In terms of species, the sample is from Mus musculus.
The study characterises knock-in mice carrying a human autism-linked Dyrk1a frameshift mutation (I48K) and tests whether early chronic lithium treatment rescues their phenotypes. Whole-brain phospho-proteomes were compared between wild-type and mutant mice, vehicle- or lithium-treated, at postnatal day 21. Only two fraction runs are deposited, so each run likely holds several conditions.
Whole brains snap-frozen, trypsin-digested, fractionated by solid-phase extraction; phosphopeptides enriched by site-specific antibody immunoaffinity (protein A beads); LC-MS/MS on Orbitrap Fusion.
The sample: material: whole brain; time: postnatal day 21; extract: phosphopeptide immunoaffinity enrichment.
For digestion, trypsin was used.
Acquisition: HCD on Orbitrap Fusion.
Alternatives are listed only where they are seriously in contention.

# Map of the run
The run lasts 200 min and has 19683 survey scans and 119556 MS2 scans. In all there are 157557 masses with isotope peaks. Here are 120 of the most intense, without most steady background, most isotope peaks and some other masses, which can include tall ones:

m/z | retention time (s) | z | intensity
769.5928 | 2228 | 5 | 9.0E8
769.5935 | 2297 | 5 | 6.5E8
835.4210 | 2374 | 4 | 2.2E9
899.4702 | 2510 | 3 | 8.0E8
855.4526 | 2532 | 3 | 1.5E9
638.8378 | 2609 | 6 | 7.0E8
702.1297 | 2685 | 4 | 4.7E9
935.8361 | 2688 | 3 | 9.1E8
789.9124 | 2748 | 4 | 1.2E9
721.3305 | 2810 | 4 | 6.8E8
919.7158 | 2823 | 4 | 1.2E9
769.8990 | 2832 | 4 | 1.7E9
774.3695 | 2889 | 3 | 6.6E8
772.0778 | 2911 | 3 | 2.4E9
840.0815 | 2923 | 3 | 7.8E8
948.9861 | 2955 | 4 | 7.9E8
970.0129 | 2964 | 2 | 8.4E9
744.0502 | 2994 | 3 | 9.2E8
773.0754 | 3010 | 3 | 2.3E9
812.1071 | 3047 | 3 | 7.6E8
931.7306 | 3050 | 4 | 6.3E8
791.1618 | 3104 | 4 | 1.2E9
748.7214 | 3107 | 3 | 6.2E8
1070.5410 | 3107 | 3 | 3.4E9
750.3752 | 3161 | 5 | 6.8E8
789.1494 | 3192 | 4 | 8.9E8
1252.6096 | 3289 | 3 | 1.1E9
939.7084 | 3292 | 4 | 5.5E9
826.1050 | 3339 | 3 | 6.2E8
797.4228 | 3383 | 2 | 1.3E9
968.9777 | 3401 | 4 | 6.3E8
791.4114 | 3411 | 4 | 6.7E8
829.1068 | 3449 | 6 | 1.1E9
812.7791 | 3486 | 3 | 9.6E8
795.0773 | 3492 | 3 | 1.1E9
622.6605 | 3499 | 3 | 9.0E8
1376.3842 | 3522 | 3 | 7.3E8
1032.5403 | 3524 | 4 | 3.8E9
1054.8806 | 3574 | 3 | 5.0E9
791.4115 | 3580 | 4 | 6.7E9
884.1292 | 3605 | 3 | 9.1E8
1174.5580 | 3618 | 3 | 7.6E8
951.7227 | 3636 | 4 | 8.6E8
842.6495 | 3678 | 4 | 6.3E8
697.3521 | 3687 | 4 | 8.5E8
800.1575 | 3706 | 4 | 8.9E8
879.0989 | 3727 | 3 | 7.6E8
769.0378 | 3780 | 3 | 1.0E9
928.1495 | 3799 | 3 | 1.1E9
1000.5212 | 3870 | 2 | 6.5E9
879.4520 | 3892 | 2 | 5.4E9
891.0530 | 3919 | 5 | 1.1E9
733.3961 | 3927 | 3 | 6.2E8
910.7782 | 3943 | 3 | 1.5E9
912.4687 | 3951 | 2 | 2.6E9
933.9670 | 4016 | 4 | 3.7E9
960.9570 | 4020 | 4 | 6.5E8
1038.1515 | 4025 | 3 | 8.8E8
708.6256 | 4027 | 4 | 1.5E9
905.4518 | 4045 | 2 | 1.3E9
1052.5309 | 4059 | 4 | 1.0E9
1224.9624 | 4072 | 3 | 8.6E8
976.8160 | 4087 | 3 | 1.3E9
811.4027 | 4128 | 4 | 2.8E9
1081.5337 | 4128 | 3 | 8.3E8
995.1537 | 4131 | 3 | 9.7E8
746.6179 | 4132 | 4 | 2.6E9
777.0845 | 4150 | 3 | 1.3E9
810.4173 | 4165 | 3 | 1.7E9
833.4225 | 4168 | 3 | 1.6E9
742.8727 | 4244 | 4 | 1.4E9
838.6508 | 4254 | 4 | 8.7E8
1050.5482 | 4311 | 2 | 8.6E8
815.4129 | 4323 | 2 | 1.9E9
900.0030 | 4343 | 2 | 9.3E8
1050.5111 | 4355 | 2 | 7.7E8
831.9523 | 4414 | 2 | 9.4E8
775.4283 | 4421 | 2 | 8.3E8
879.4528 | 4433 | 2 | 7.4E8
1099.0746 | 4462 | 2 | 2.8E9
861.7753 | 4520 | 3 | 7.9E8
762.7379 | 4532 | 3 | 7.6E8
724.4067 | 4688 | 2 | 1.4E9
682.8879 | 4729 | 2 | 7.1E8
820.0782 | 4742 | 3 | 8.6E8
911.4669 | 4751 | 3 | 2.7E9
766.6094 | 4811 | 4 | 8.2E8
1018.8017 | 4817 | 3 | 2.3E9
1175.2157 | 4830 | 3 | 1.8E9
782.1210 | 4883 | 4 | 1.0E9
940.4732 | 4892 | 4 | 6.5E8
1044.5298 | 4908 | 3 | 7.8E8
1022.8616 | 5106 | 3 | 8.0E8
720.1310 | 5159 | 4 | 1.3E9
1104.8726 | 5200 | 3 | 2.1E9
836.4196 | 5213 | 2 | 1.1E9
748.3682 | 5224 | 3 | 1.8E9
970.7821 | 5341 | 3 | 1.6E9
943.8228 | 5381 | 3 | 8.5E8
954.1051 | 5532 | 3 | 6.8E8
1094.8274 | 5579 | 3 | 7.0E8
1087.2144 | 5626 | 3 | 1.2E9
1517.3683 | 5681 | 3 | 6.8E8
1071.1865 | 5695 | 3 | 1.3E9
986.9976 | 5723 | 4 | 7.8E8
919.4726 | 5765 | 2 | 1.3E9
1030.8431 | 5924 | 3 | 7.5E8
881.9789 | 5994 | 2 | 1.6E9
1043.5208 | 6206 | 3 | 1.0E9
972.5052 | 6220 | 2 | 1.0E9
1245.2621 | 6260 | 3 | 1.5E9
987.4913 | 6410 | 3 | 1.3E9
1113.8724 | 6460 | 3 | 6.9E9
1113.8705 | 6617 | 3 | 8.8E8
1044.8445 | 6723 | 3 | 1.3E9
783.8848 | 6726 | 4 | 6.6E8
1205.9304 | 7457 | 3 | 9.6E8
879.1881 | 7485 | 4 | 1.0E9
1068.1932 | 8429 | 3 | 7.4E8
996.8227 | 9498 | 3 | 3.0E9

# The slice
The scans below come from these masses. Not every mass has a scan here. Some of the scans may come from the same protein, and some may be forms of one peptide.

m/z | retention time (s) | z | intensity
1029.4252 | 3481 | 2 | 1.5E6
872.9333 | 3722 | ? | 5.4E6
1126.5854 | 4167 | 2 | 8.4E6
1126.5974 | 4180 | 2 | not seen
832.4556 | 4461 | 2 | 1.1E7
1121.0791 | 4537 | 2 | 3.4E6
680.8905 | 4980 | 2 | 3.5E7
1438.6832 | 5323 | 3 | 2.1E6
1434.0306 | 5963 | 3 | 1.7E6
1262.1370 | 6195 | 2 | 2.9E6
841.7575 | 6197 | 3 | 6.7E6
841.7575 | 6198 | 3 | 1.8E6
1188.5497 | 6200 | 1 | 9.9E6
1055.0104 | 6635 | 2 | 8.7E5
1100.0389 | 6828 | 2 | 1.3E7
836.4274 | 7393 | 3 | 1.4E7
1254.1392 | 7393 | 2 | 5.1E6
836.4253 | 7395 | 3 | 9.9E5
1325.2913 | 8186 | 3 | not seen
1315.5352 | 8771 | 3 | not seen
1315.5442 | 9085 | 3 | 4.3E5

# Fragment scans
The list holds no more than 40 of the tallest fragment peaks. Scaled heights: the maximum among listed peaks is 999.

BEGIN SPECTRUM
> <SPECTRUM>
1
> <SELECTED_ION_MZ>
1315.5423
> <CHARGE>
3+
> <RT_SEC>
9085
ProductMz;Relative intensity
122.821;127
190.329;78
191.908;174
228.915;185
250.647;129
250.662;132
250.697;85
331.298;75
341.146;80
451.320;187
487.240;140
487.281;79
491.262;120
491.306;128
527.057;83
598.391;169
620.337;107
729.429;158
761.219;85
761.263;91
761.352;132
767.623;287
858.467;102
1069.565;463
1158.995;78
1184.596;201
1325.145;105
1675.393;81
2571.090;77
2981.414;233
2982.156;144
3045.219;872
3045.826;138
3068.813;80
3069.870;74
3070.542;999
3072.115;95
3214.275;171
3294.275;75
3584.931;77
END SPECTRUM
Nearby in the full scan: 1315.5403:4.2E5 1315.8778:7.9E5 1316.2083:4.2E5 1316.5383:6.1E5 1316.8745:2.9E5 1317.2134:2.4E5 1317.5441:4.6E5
Peptide matches:
1. [TMTpro]-WEGGDS[Phospho]NSDDYDLESDM[Oxidation]SNGWDPNEMFK[TMTpro], tentative
2. [TMTpro]-WEGGDSNS[Phospho]DDYDLESDM[Oxidation]SNGWDPNEMFK[TMTpro], doubtful
3. [TMTpro]-WEGGDSNSDDYDLESDM[Oxidation]S[Phospho]NGWDPNEMFK[TMTpro], doubtful
4. [TMTpro]-WEGGDSNSDDYDLES[Phospho]DM[Oxidation]SNGWDPNEMFK[TMTpro], doubtful
From: Ataxin-2-like protein (Atxn2l, Q7TQH0), if the peptide is right
Peaks accounted for, assuming the first: internal PNE (341.146); y1 (451.320); y2 (598.391); b2 (620.337); y3 (729.429); y4 (858.467); y6 (1069.565); y7 (1184.596)

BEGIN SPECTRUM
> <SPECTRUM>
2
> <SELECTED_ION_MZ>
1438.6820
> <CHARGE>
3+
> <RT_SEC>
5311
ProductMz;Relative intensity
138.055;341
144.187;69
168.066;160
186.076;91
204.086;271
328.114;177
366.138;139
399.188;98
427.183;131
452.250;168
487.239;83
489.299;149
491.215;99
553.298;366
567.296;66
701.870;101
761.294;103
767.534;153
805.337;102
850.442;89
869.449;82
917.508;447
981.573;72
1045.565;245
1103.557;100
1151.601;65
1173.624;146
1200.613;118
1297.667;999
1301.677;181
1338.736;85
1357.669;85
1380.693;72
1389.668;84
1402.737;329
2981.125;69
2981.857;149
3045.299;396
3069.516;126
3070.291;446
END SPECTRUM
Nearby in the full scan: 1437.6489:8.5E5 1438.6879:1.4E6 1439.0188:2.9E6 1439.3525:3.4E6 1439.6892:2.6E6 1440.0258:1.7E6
Peptide matches:
1. [TMTpro]-M[Oxidation]TPPGIQQQTPDDVYSQVGTVSADT[Phospho]PPPHHGLQTSVQ, leaning
From: POU domain, class 3, transcription factor 3 (Pou3f3, P31361), if the peptide is right
Peaks accounted for: internal PDD (328.114); internal PDDV (427.183); b1 (452.250); b2-CH4SO (489.299); b2 (553.298); y8 (869.449); b6 (917.508); b7-CH4SO (981.573); b7 (1045.565); y10 (1103.557); b8 (1173.624); y11 (1200.613); y12 (1297.667); b9 (1301.677); b10-CH4SO (1338.736); y13-H3PO4 (1380.693); b10 (1402.737)

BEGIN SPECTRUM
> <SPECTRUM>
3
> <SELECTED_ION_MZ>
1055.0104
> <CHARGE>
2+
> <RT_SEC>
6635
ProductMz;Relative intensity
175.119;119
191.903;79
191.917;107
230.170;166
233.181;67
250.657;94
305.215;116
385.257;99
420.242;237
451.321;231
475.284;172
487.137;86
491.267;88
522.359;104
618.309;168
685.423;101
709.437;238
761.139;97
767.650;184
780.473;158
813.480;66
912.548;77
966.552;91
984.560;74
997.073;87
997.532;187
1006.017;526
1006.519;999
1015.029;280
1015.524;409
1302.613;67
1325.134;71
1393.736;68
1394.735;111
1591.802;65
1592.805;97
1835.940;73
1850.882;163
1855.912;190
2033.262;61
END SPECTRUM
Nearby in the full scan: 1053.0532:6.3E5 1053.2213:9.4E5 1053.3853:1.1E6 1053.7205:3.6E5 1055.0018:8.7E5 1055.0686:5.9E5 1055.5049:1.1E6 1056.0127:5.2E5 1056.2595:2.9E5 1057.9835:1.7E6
Peptide matches:
1. [TMTpro]-DES[Phospho]ANNQWAPLNPIR, confident
From: Protein jagged-2 (Jag2, Q9QYE5)
Peaks accounted for: y1 (175.119); tag ion (305.215); y3 (385.257); b1 (420.242); b3-H3PO4 (618.309); y6 (709.437); y7 (780.473); y8 (966.552); prec-H3PO4(2+) (1006.017); prec-H3PO4(2+) isotope (1006.519); b9-H3PO4 (1302.613); y12 (1393.736); y12 isotope (1394.735); y14-H3PO4 (1591.802); y14-H3PO4 isotope (1592.805)

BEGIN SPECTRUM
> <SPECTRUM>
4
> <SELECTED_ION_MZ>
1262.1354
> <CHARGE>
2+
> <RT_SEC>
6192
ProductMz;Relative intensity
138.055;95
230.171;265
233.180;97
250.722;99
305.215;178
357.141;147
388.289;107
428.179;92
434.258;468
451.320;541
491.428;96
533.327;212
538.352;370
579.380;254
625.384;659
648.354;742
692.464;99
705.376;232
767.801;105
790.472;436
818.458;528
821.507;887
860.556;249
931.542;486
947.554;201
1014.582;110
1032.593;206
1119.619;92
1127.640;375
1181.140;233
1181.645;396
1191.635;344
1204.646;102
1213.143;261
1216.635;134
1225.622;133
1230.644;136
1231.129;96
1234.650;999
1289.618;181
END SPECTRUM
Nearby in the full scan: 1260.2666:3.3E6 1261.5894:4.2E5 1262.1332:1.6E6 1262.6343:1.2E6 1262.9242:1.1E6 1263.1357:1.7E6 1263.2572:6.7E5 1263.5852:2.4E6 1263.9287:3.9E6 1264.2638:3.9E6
Peptide matches:
1. [TMTpro]-EVDGLLTSDPM[Oxidation]GS[Phospho]PVSSK[TMTpro], confident
From: Ataxin-2-like protein (Atxn2l, Q7TQH0)
Peaks accounted for: tag ion (305.215); b1 (434.258); y1 (451.320); b2 (533.327); y2 (538.352); y3 (625.384); b3 (648.354); b4 (705.376); b5 (818.458); y5 (821.507); b6 (931.542); y7-H3PO4 (947.554); b7-H2O (1014.582); b7 (1032.593); b8 (1119.619); y9-H3PO4 (1191.635); prec-H3PO4(2+) (1213.143); b9-H2O (1216.635); y9-CH4SO (1225.622); b9 (1234.650); y9 (1289.618)

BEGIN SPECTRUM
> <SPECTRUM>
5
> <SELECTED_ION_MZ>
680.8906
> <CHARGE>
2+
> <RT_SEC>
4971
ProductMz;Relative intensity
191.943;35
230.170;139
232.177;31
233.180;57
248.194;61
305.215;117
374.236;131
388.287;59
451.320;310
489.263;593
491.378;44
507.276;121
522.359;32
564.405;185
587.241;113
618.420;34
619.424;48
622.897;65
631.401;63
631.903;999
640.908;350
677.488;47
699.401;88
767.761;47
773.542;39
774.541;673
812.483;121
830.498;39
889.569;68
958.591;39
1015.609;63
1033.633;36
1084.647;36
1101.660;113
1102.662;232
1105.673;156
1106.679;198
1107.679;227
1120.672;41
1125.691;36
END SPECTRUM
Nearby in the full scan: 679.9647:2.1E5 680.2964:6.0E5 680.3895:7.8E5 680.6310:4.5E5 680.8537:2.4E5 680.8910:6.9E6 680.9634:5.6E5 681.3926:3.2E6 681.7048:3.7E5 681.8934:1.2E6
Peptide matches:
1. [Acetyl]-DLGNGANLIK[TMTpro], leaning
From: Neurexin-1 (Nrxn1, Q9CS84), if the peptide is right
Peaks accounted for: tag ion (305.215); y1 (451.320); y2 (564.405); y3 (677.488); y7 (1033.633)

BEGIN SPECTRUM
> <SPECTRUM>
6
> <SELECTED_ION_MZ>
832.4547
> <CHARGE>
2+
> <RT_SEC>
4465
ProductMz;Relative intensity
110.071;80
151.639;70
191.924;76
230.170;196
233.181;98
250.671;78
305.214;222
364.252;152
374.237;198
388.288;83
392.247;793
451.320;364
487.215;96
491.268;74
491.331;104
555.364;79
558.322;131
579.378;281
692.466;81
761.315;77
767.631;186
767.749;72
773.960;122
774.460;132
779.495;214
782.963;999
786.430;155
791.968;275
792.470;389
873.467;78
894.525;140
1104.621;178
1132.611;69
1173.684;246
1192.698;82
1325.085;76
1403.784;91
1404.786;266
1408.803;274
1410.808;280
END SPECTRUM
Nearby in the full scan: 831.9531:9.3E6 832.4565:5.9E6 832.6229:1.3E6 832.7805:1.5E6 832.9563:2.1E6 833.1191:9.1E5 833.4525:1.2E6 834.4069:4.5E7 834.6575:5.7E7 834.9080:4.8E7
Peptide matches: no confident match

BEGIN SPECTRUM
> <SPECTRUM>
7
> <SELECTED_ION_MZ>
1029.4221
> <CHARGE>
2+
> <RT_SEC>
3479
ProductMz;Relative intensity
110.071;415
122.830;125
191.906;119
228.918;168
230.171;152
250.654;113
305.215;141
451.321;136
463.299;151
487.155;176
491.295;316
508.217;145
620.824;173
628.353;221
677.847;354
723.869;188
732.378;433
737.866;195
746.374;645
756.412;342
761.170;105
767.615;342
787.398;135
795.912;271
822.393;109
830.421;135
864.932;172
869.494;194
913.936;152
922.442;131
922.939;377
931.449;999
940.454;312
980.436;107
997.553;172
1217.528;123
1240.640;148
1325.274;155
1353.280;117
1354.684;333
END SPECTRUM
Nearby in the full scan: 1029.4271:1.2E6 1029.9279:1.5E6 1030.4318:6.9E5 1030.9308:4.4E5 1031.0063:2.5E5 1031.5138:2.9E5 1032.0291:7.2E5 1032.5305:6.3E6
Peptide matches:
1. [TMTpro]-WHQLQNENHVS[Phospho]S[Phospho]D, confident
From: Rabphilin-3A (Rph3a, P47708)
Peaks accounted for: immonium H (110.071); tag ion (305.215); a1 (463.299); b1 (491.295); b7(2+) (620.824); b2 (628.353); b8(2+) (677.847); b9-NH3(2+) (737.866); b9(2+) (746.374); b3 (756.412); b10-NH3(2+) (787.398); b10(2+) (795.912); b11-H3PO4(2+) (830.421); b4 (869.494); prec-H3PO4(2+) (980.436); b5 (997.553); b7 (1240.640); b8 (1354.684)

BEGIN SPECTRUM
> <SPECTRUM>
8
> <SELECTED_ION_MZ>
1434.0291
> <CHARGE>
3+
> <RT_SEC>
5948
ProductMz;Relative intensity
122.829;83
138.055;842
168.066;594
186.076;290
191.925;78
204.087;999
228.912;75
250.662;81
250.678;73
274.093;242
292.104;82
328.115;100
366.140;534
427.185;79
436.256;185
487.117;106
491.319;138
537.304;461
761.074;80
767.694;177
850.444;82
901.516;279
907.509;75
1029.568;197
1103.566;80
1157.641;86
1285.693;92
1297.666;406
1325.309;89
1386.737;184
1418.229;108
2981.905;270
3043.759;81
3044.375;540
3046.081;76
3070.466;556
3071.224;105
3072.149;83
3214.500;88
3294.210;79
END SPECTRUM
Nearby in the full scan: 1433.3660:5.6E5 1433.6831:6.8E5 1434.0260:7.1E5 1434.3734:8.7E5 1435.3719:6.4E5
Peptide matches:
1. [TMTpro]-MTPPGIQQQTPDDVYSQVGTVSADT[Phospho]PPPHHGLQTSVQ selected as M+2, tentative
2. [TMTpro]-MTPPGIQQQTPDDVYSQVGTVS[Phospho]ADTPPPHHGLQTSVQ selected as M+2, doubtful
3. [TMTpro]-MTPPGIQQQTPDDVYS[Phospho]QVGTVSADTPPPHHGLQTSVQ selected as M+2, doubtful
4. [TMTpro]-MTPPGIQQQTPDDVYSQVGT[Phospho]VSADTPPPHHGLQTSVQ selected as M+2, doubtful
From: POU domain, class 3, transcription factor 3 (Pou3f3, P31361), if the peptide is right
Peaks accounted for, assuming the first: internal PDD (328.115); internal PDDV (427.185); b1 (436.256); b2 (537.304); b6 (901.516); b7 (1029.568); y10 (1103.566); b8 (1157.641); b9 (1285.693); y12 (1297.666); b10 (1386.737)

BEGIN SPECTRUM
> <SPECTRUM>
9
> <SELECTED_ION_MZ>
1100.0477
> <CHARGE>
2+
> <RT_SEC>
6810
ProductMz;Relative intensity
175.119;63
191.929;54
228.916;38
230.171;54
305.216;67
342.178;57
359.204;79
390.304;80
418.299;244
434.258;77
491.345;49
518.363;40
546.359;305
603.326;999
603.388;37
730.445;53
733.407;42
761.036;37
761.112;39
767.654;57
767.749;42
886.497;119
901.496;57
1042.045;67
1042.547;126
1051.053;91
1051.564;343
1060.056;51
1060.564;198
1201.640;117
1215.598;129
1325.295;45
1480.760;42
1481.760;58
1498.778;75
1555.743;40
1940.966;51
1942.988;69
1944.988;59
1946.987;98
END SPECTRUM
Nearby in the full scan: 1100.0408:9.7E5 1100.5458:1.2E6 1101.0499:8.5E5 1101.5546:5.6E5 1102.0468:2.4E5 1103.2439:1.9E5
Peptide matches:
1. [TMTpro]-LQPSSS[Phospho]PETGLDPFPSR, leaning
2. [TMTpro]-LQPSS[Phospho]SPETGLDPFPSR, doubtful
From: Ataxin-2-like protein (Atxn2l, Q7TQH0)
Peaks accounted for, assuming the first: y1 (175.119); tag ion (305.216); y3-NH3 (342.178); y3 (359.204); a1 (390.304); b1 (418.299); a2 (518.363); b2 (546.359); y5 (603.326); b4 (730.445); b6-H3PO4 (886.497); prec-H3PO4(2+) (1051.053); y11 (1215.598); b12-H3PO4 (1498.778); y15-H3PO4 (1555.743)

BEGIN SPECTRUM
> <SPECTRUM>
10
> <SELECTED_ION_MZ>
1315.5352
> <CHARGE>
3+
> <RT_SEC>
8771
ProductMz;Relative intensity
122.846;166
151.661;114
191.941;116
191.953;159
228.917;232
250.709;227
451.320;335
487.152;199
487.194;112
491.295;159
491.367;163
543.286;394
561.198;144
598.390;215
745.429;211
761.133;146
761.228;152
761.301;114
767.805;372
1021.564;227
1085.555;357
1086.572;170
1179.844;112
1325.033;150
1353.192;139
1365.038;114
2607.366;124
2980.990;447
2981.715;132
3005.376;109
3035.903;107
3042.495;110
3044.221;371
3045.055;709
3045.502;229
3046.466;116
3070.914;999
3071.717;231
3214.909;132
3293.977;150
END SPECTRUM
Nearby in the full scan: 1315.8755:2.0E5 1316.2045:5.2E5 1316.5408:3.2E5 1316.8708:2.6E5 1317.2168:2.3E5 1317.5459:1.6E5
Peptide matches:
1. [TMTpro]-WEGGDS[Phospho]NSDDYDLESDMSNGWDPNEM[Oxidation]FK[TMTpro], doubtful
2. [TMTpro]-WEGGDSNS[Phospho]DDYDLESDMSNGWDPNEM[Oxidation]FK[TMTpro], doubtful
3. [TMTpro]-WEGGDSNSDDY[Phospho]DLESDMSNGWDPNEM[Oxidation]FK[TMTpro], doubtful
From: Ataxin-2-like protein (Atxn2l, Q7TQH0), if the peptide is right
Peaks accounted for, assuming the first: y1 (451.320); b1 (491.295); y6(2+) (543.286); y2 (598.390); y3 (745.429); y6-CH4SO (1021.564); y6 (1085.555)

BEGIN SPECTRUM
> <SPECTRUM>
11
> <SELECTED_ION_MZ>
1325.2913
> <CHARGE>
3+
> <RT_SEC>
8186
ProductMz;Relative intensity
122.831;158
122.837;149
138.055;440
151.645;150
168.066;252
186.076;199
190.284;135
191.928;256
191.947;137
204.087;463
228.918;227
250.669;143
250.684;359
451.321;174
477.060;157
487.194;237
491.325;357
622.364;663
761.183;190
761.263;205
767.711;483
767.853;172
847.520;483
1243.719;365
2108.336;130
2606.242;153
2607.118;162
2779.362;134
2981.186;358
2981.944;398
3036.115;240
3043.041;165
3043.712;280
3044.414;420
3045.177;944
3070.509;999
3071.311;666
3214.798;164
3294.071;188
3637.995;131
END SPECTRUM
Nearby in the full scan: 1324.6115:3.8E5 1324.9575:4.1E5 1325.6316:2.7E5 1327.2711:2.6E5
Peptide matches: unassigned

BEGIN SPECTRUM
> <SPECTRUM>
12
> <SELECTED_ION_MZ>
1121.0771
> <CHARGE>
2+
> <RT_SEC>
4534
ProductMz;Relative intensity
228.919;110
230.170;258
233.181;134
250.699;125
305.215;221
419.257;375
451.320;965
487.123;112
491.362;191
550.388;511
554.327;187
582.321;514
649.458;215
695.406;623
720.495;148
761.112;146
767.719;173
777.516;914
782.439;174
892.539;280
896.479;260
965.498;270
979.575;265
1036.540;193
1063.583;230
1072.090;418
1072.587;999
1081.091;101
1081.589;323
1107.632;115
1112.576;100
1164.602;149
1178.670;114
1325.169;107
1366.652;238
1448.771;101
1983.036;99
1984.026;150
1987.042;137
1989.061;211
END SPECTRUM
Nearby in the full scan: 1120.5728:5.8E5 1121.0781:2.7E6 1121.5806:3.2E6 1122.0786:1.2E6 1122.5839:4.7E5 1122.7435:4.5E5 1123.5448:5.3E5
Peptide matches:
1. [TMTpro]-NYISNSAQS[Phospho]N[Deamidated]GAVVK[TMTpro], fairly confident
From: Neurexin-1 (Nrxn1, Q9CS84) (or a close relative)
Peaks accounted for: tag ion (305.215); b1 (419.257); y1 (451.320); y2 (550.388); a2 (554.327); b2 (582.321); y3 (649.458); b3 (695.406); y4 (720.495); y5 (777.516); b4 (782.439); y6 (892.539); b5 (896.479); b6-H2O (965.498); b7-H2O (1036.540); prec-H3PO4(2+) (1072.090); prec-H3PO4(2+) isotope (1072.587); b8-H2O (1164.602); b10-H3PO4 (1366.652); y12-H3PO4 (1448.771)

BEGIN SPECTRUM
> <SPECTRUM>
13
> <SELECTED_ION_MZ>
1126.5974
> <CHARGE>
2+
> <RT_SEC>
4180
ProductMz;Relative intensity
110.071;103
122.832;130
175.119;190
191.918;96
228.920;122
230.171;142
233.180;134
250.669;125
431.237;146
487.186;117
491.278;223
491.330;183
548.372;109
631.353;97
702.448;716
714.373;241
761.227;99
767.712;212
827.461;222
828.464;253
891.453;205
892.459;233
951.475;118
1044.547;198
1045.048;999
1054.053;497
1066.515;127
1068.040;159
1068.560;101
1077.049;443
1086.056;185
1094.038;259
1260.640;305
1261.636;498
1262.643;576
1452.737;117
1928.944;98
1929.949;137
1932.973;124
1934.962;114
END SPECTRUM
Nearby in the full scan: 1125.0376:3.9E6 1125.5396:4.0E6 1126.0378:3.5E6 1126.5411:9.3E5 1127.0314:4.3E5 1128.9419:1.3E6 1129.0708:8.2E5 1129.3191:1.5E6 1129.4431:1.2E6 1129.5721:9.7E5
Peptide matches:
1. [TMTpro]-GEPGS[Phospho]PGAAGQSGLPGPK[TMTpro], tentative
From: Collagen alpha-1(XXV) chain (Col25a1, Q99MQ5), if the peptide is right
Peaks accounted for: b2 (491.278); y2 (548.372); y4 (702.448); b5-H3PO4 (714.373); b14-H3PO4 (1452.737)

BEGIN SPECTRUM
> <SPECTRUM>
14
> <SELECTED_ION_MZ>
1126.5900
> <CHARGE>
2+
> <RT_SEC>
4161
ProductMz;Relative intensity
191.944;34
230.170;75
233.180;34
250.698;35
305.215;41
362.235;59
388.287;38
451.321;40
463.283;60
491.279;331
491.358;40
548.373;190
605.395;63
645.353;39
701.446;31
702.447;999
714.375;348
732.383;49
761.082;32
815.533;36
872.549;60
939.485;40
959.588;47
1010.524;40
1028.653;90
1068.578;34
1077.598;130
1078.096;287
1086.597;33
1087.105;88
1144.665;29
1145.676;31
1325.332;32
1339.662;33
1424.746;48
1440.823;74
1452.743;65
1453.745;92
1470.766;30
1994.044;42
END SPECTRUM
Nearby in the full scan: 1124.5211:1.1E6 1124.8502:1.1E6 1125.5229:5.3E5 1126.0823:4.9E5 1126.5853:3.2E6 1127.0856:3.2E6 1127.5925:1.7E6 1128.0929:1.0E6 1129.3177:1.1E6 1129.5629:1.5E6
Peptide matches:
1. [TMTpro]-GEPGS[Phospho]PGAAGQSGLPGPK[TMTpro], confident
From: Collagen alpha-1(XXV) chain (Col25a1, Q99MQ5)
Peaks accounted for: tag ion (305.215); b1 (362.235); y1 (451.321); a2 (463.283); b2 (491.279); y2 (548.373); y3 (605.395); b4 (645.353); y4 (702.447); b5-H3PO4 (714.375); y5 (815.533); y6 (872.549); b8-H3PO4 (939.485); y7 (959.588); b9-H3PO4 (1010.524); prec-H3PO4(2+) (1077.598); prec-H3PO4(2+) isotope (1078.096); y9 (1144.665); y9 isotope (1145.676); b13-H3PO4 (1339.662); y13 (1440.823); b14-H3PO4 (1452.743); b14-H3PO4 isotope (1453.745)

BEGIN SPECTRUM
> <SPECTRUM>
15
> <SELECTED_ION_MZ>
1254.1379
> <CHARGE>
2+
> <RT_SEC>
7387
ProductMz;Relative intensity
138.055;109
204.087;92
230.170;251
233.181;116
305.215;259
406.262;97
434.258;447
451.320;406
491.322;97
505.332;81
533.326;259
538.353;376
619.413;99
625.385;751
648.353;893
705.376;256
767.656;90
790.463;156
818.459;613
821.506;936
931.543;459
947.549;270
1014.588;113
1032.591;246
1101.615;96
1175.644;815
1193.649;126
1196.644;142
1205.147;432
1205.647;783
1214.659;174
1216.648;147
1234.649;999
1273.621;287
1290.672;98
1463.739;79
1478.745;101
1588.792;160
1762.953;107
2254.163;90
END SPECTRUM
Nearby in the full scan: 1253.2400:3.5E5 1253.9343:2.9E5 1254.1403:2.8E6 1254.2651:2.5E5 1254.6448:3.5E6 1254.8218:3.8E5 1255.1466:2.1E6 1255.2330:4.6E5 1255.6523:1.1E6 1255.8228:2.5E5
Relative to scan 4, this peptide measures about 15.99 Da lighter. Shared peaks include that scan's b5, b6, b7, b9, y1, y2, y3 and y5. Moved by the same mass: that scan's y9 to 1273.621.
Peptide matches:
1. [TMTpro]-EVDGLLTSDPMGS[Phospho]PVSSK[TMTpro], confident
From: Ataxin-2-like protein (Atxn2l, Q7TQH0)
Peaks accounted for: tag ion (305.215); a1 (406.262); b1 (434.258); y1 (451.320); a2 (505.332); b2 (533.326); y2 (538.353); y3 (625.385); b3 (648.353); b4 (705.376); a5 (790.463); b5 (818.459); y5 (821.506); b6 (931.543); y7-H3PO4 (947.549); b7-H2O (1014.588); b7 (1032.591); b8-H2O (1101.615); y9-H3PO4 (1175.644); prec-H3PO4(2+) (1205.147); prec-H3PO4(2+) isotope (1205.647); b9-H2O (1216.648); b9 (1234.649); y9 (1273.621); y10-H3PO4 (1290.672); y12-H3PO4 (1478.745); b13-H3PO4 (1588.792)

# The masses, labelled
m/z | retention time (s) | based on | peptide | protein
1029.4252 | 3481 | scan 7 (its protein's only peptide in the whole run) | [TMTpro]-WHQLQNENHVS[Phospho]S[Phospho]D | Rph3a (rests on one peptide)
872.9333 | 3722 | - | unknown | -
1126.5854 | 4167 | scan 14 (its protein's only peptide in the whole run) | [TMTpro]-GEPGS[Phospho]PGAAGQSGLPGPK[TMTpro] | Col25a1 (rests on one peptide)
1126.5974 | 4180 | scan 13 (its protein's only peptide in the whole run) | [TMTpro]-GEPGS[Phospho]PGAAGQSGLPGPK[TMTpro] (uncertain) | Col25a1, if the peptide is right (rests on one peptide)
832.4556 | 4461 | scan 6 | unknown | -
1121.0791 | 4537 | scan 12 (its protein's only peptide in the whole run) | [TMTpro]-NYISNSAQS[Phospho]N[Deamidated]GAVVK[TMTpro] | Nrxn1 (or a close relative) (rests on one peptide)
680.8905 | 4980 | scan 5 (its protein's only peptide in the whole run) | [Acetyl]-DLGNGANLIK[TMTpro] (uncertain) | Nrxn1, if the peptide is right (rests on one peptide)
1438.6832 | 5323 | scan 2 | [TMTpro]-M[Oxidation]TPPGIQQQTPDDVYSQVGTVSADT[Phospho]PPPHHGLQTSVQ (uncertain) | Pou3f3, if the peptide is right
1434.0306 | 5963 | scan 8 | [TMTpro]-MTPPGIQQQTPDDVYSQVGTVSADT[Phospho]PPPHHGLQTSVQ selected as M+2 (only a guess) | Pou3f3, if the peptide is right
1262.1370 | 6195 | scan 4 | [TMTpro]-EVDGLLTSDPM[Oxidation]GS[Phospho]PVSSK[TMTpro] | Atxn2l
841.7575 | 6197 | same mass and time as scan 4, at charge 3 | [TMTpro]-EVDGLLTSDPM[Oxidation]GS[Phospho]PVSSK[TMTpro] | Atxn2l
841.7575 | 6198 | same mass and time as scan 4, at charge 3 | [TMTpro]-EVDGLLTSDPM[Oxidation]GS[Phospho]PVSSK[TMTpro] | Atxn2l
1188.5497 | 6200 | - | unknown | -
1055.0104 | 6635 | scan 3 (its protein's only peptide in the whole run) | [TMTpro]-DES[Phospho]ANNQWAPLNPIR | Jag2 (rests on one peptide)
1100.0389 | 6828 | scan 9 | [TMTpro]-LQPSSS[Phospho]PETGLDPFPSR (site uncertain) | Atxn2l
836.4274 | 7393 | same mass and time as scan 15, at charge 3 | [TMTpro]-EVDGLLTSDPMGS[Phospho]PVSSK[TMTpro] | Atxn2l
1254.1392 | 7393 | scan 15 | [TMTpro]-EVDGLLTSDPMGS[Phospho]PVSSK[TMTpro] | Atxn2l
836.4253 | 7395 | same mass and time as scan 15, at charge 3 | [TMTpro]-EVDGLLTSDPMGS[Phospho]PVSSK[TMTpro] | Atxn2l
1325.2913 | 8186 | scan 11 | unknown | -
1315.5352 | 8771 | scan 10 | [TMTpro]-WEGGDS[Phospho]NSDDYDLESDMSNGWDPNEM[Oxidation]FK[TMTpro] (only a guess) | Atxn2l, if the peptide is right
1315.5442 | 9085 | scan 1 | [TMTpro]-WEGGDS[Phospho]NSDDYDLESDM[Oxidation]SNGWDPNEMFK[TMTpro] (only a guess) | Atxn2l, if the peptide is right

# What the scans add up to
- Scans 4, 9 and 15: 2 peptides of Ataxin-2-like protein (Atxn2l, Q7TQH0). These scans cover residues 557-573 and 585-602 of its 1049 residues. Scans 1 and 10 may belong here too.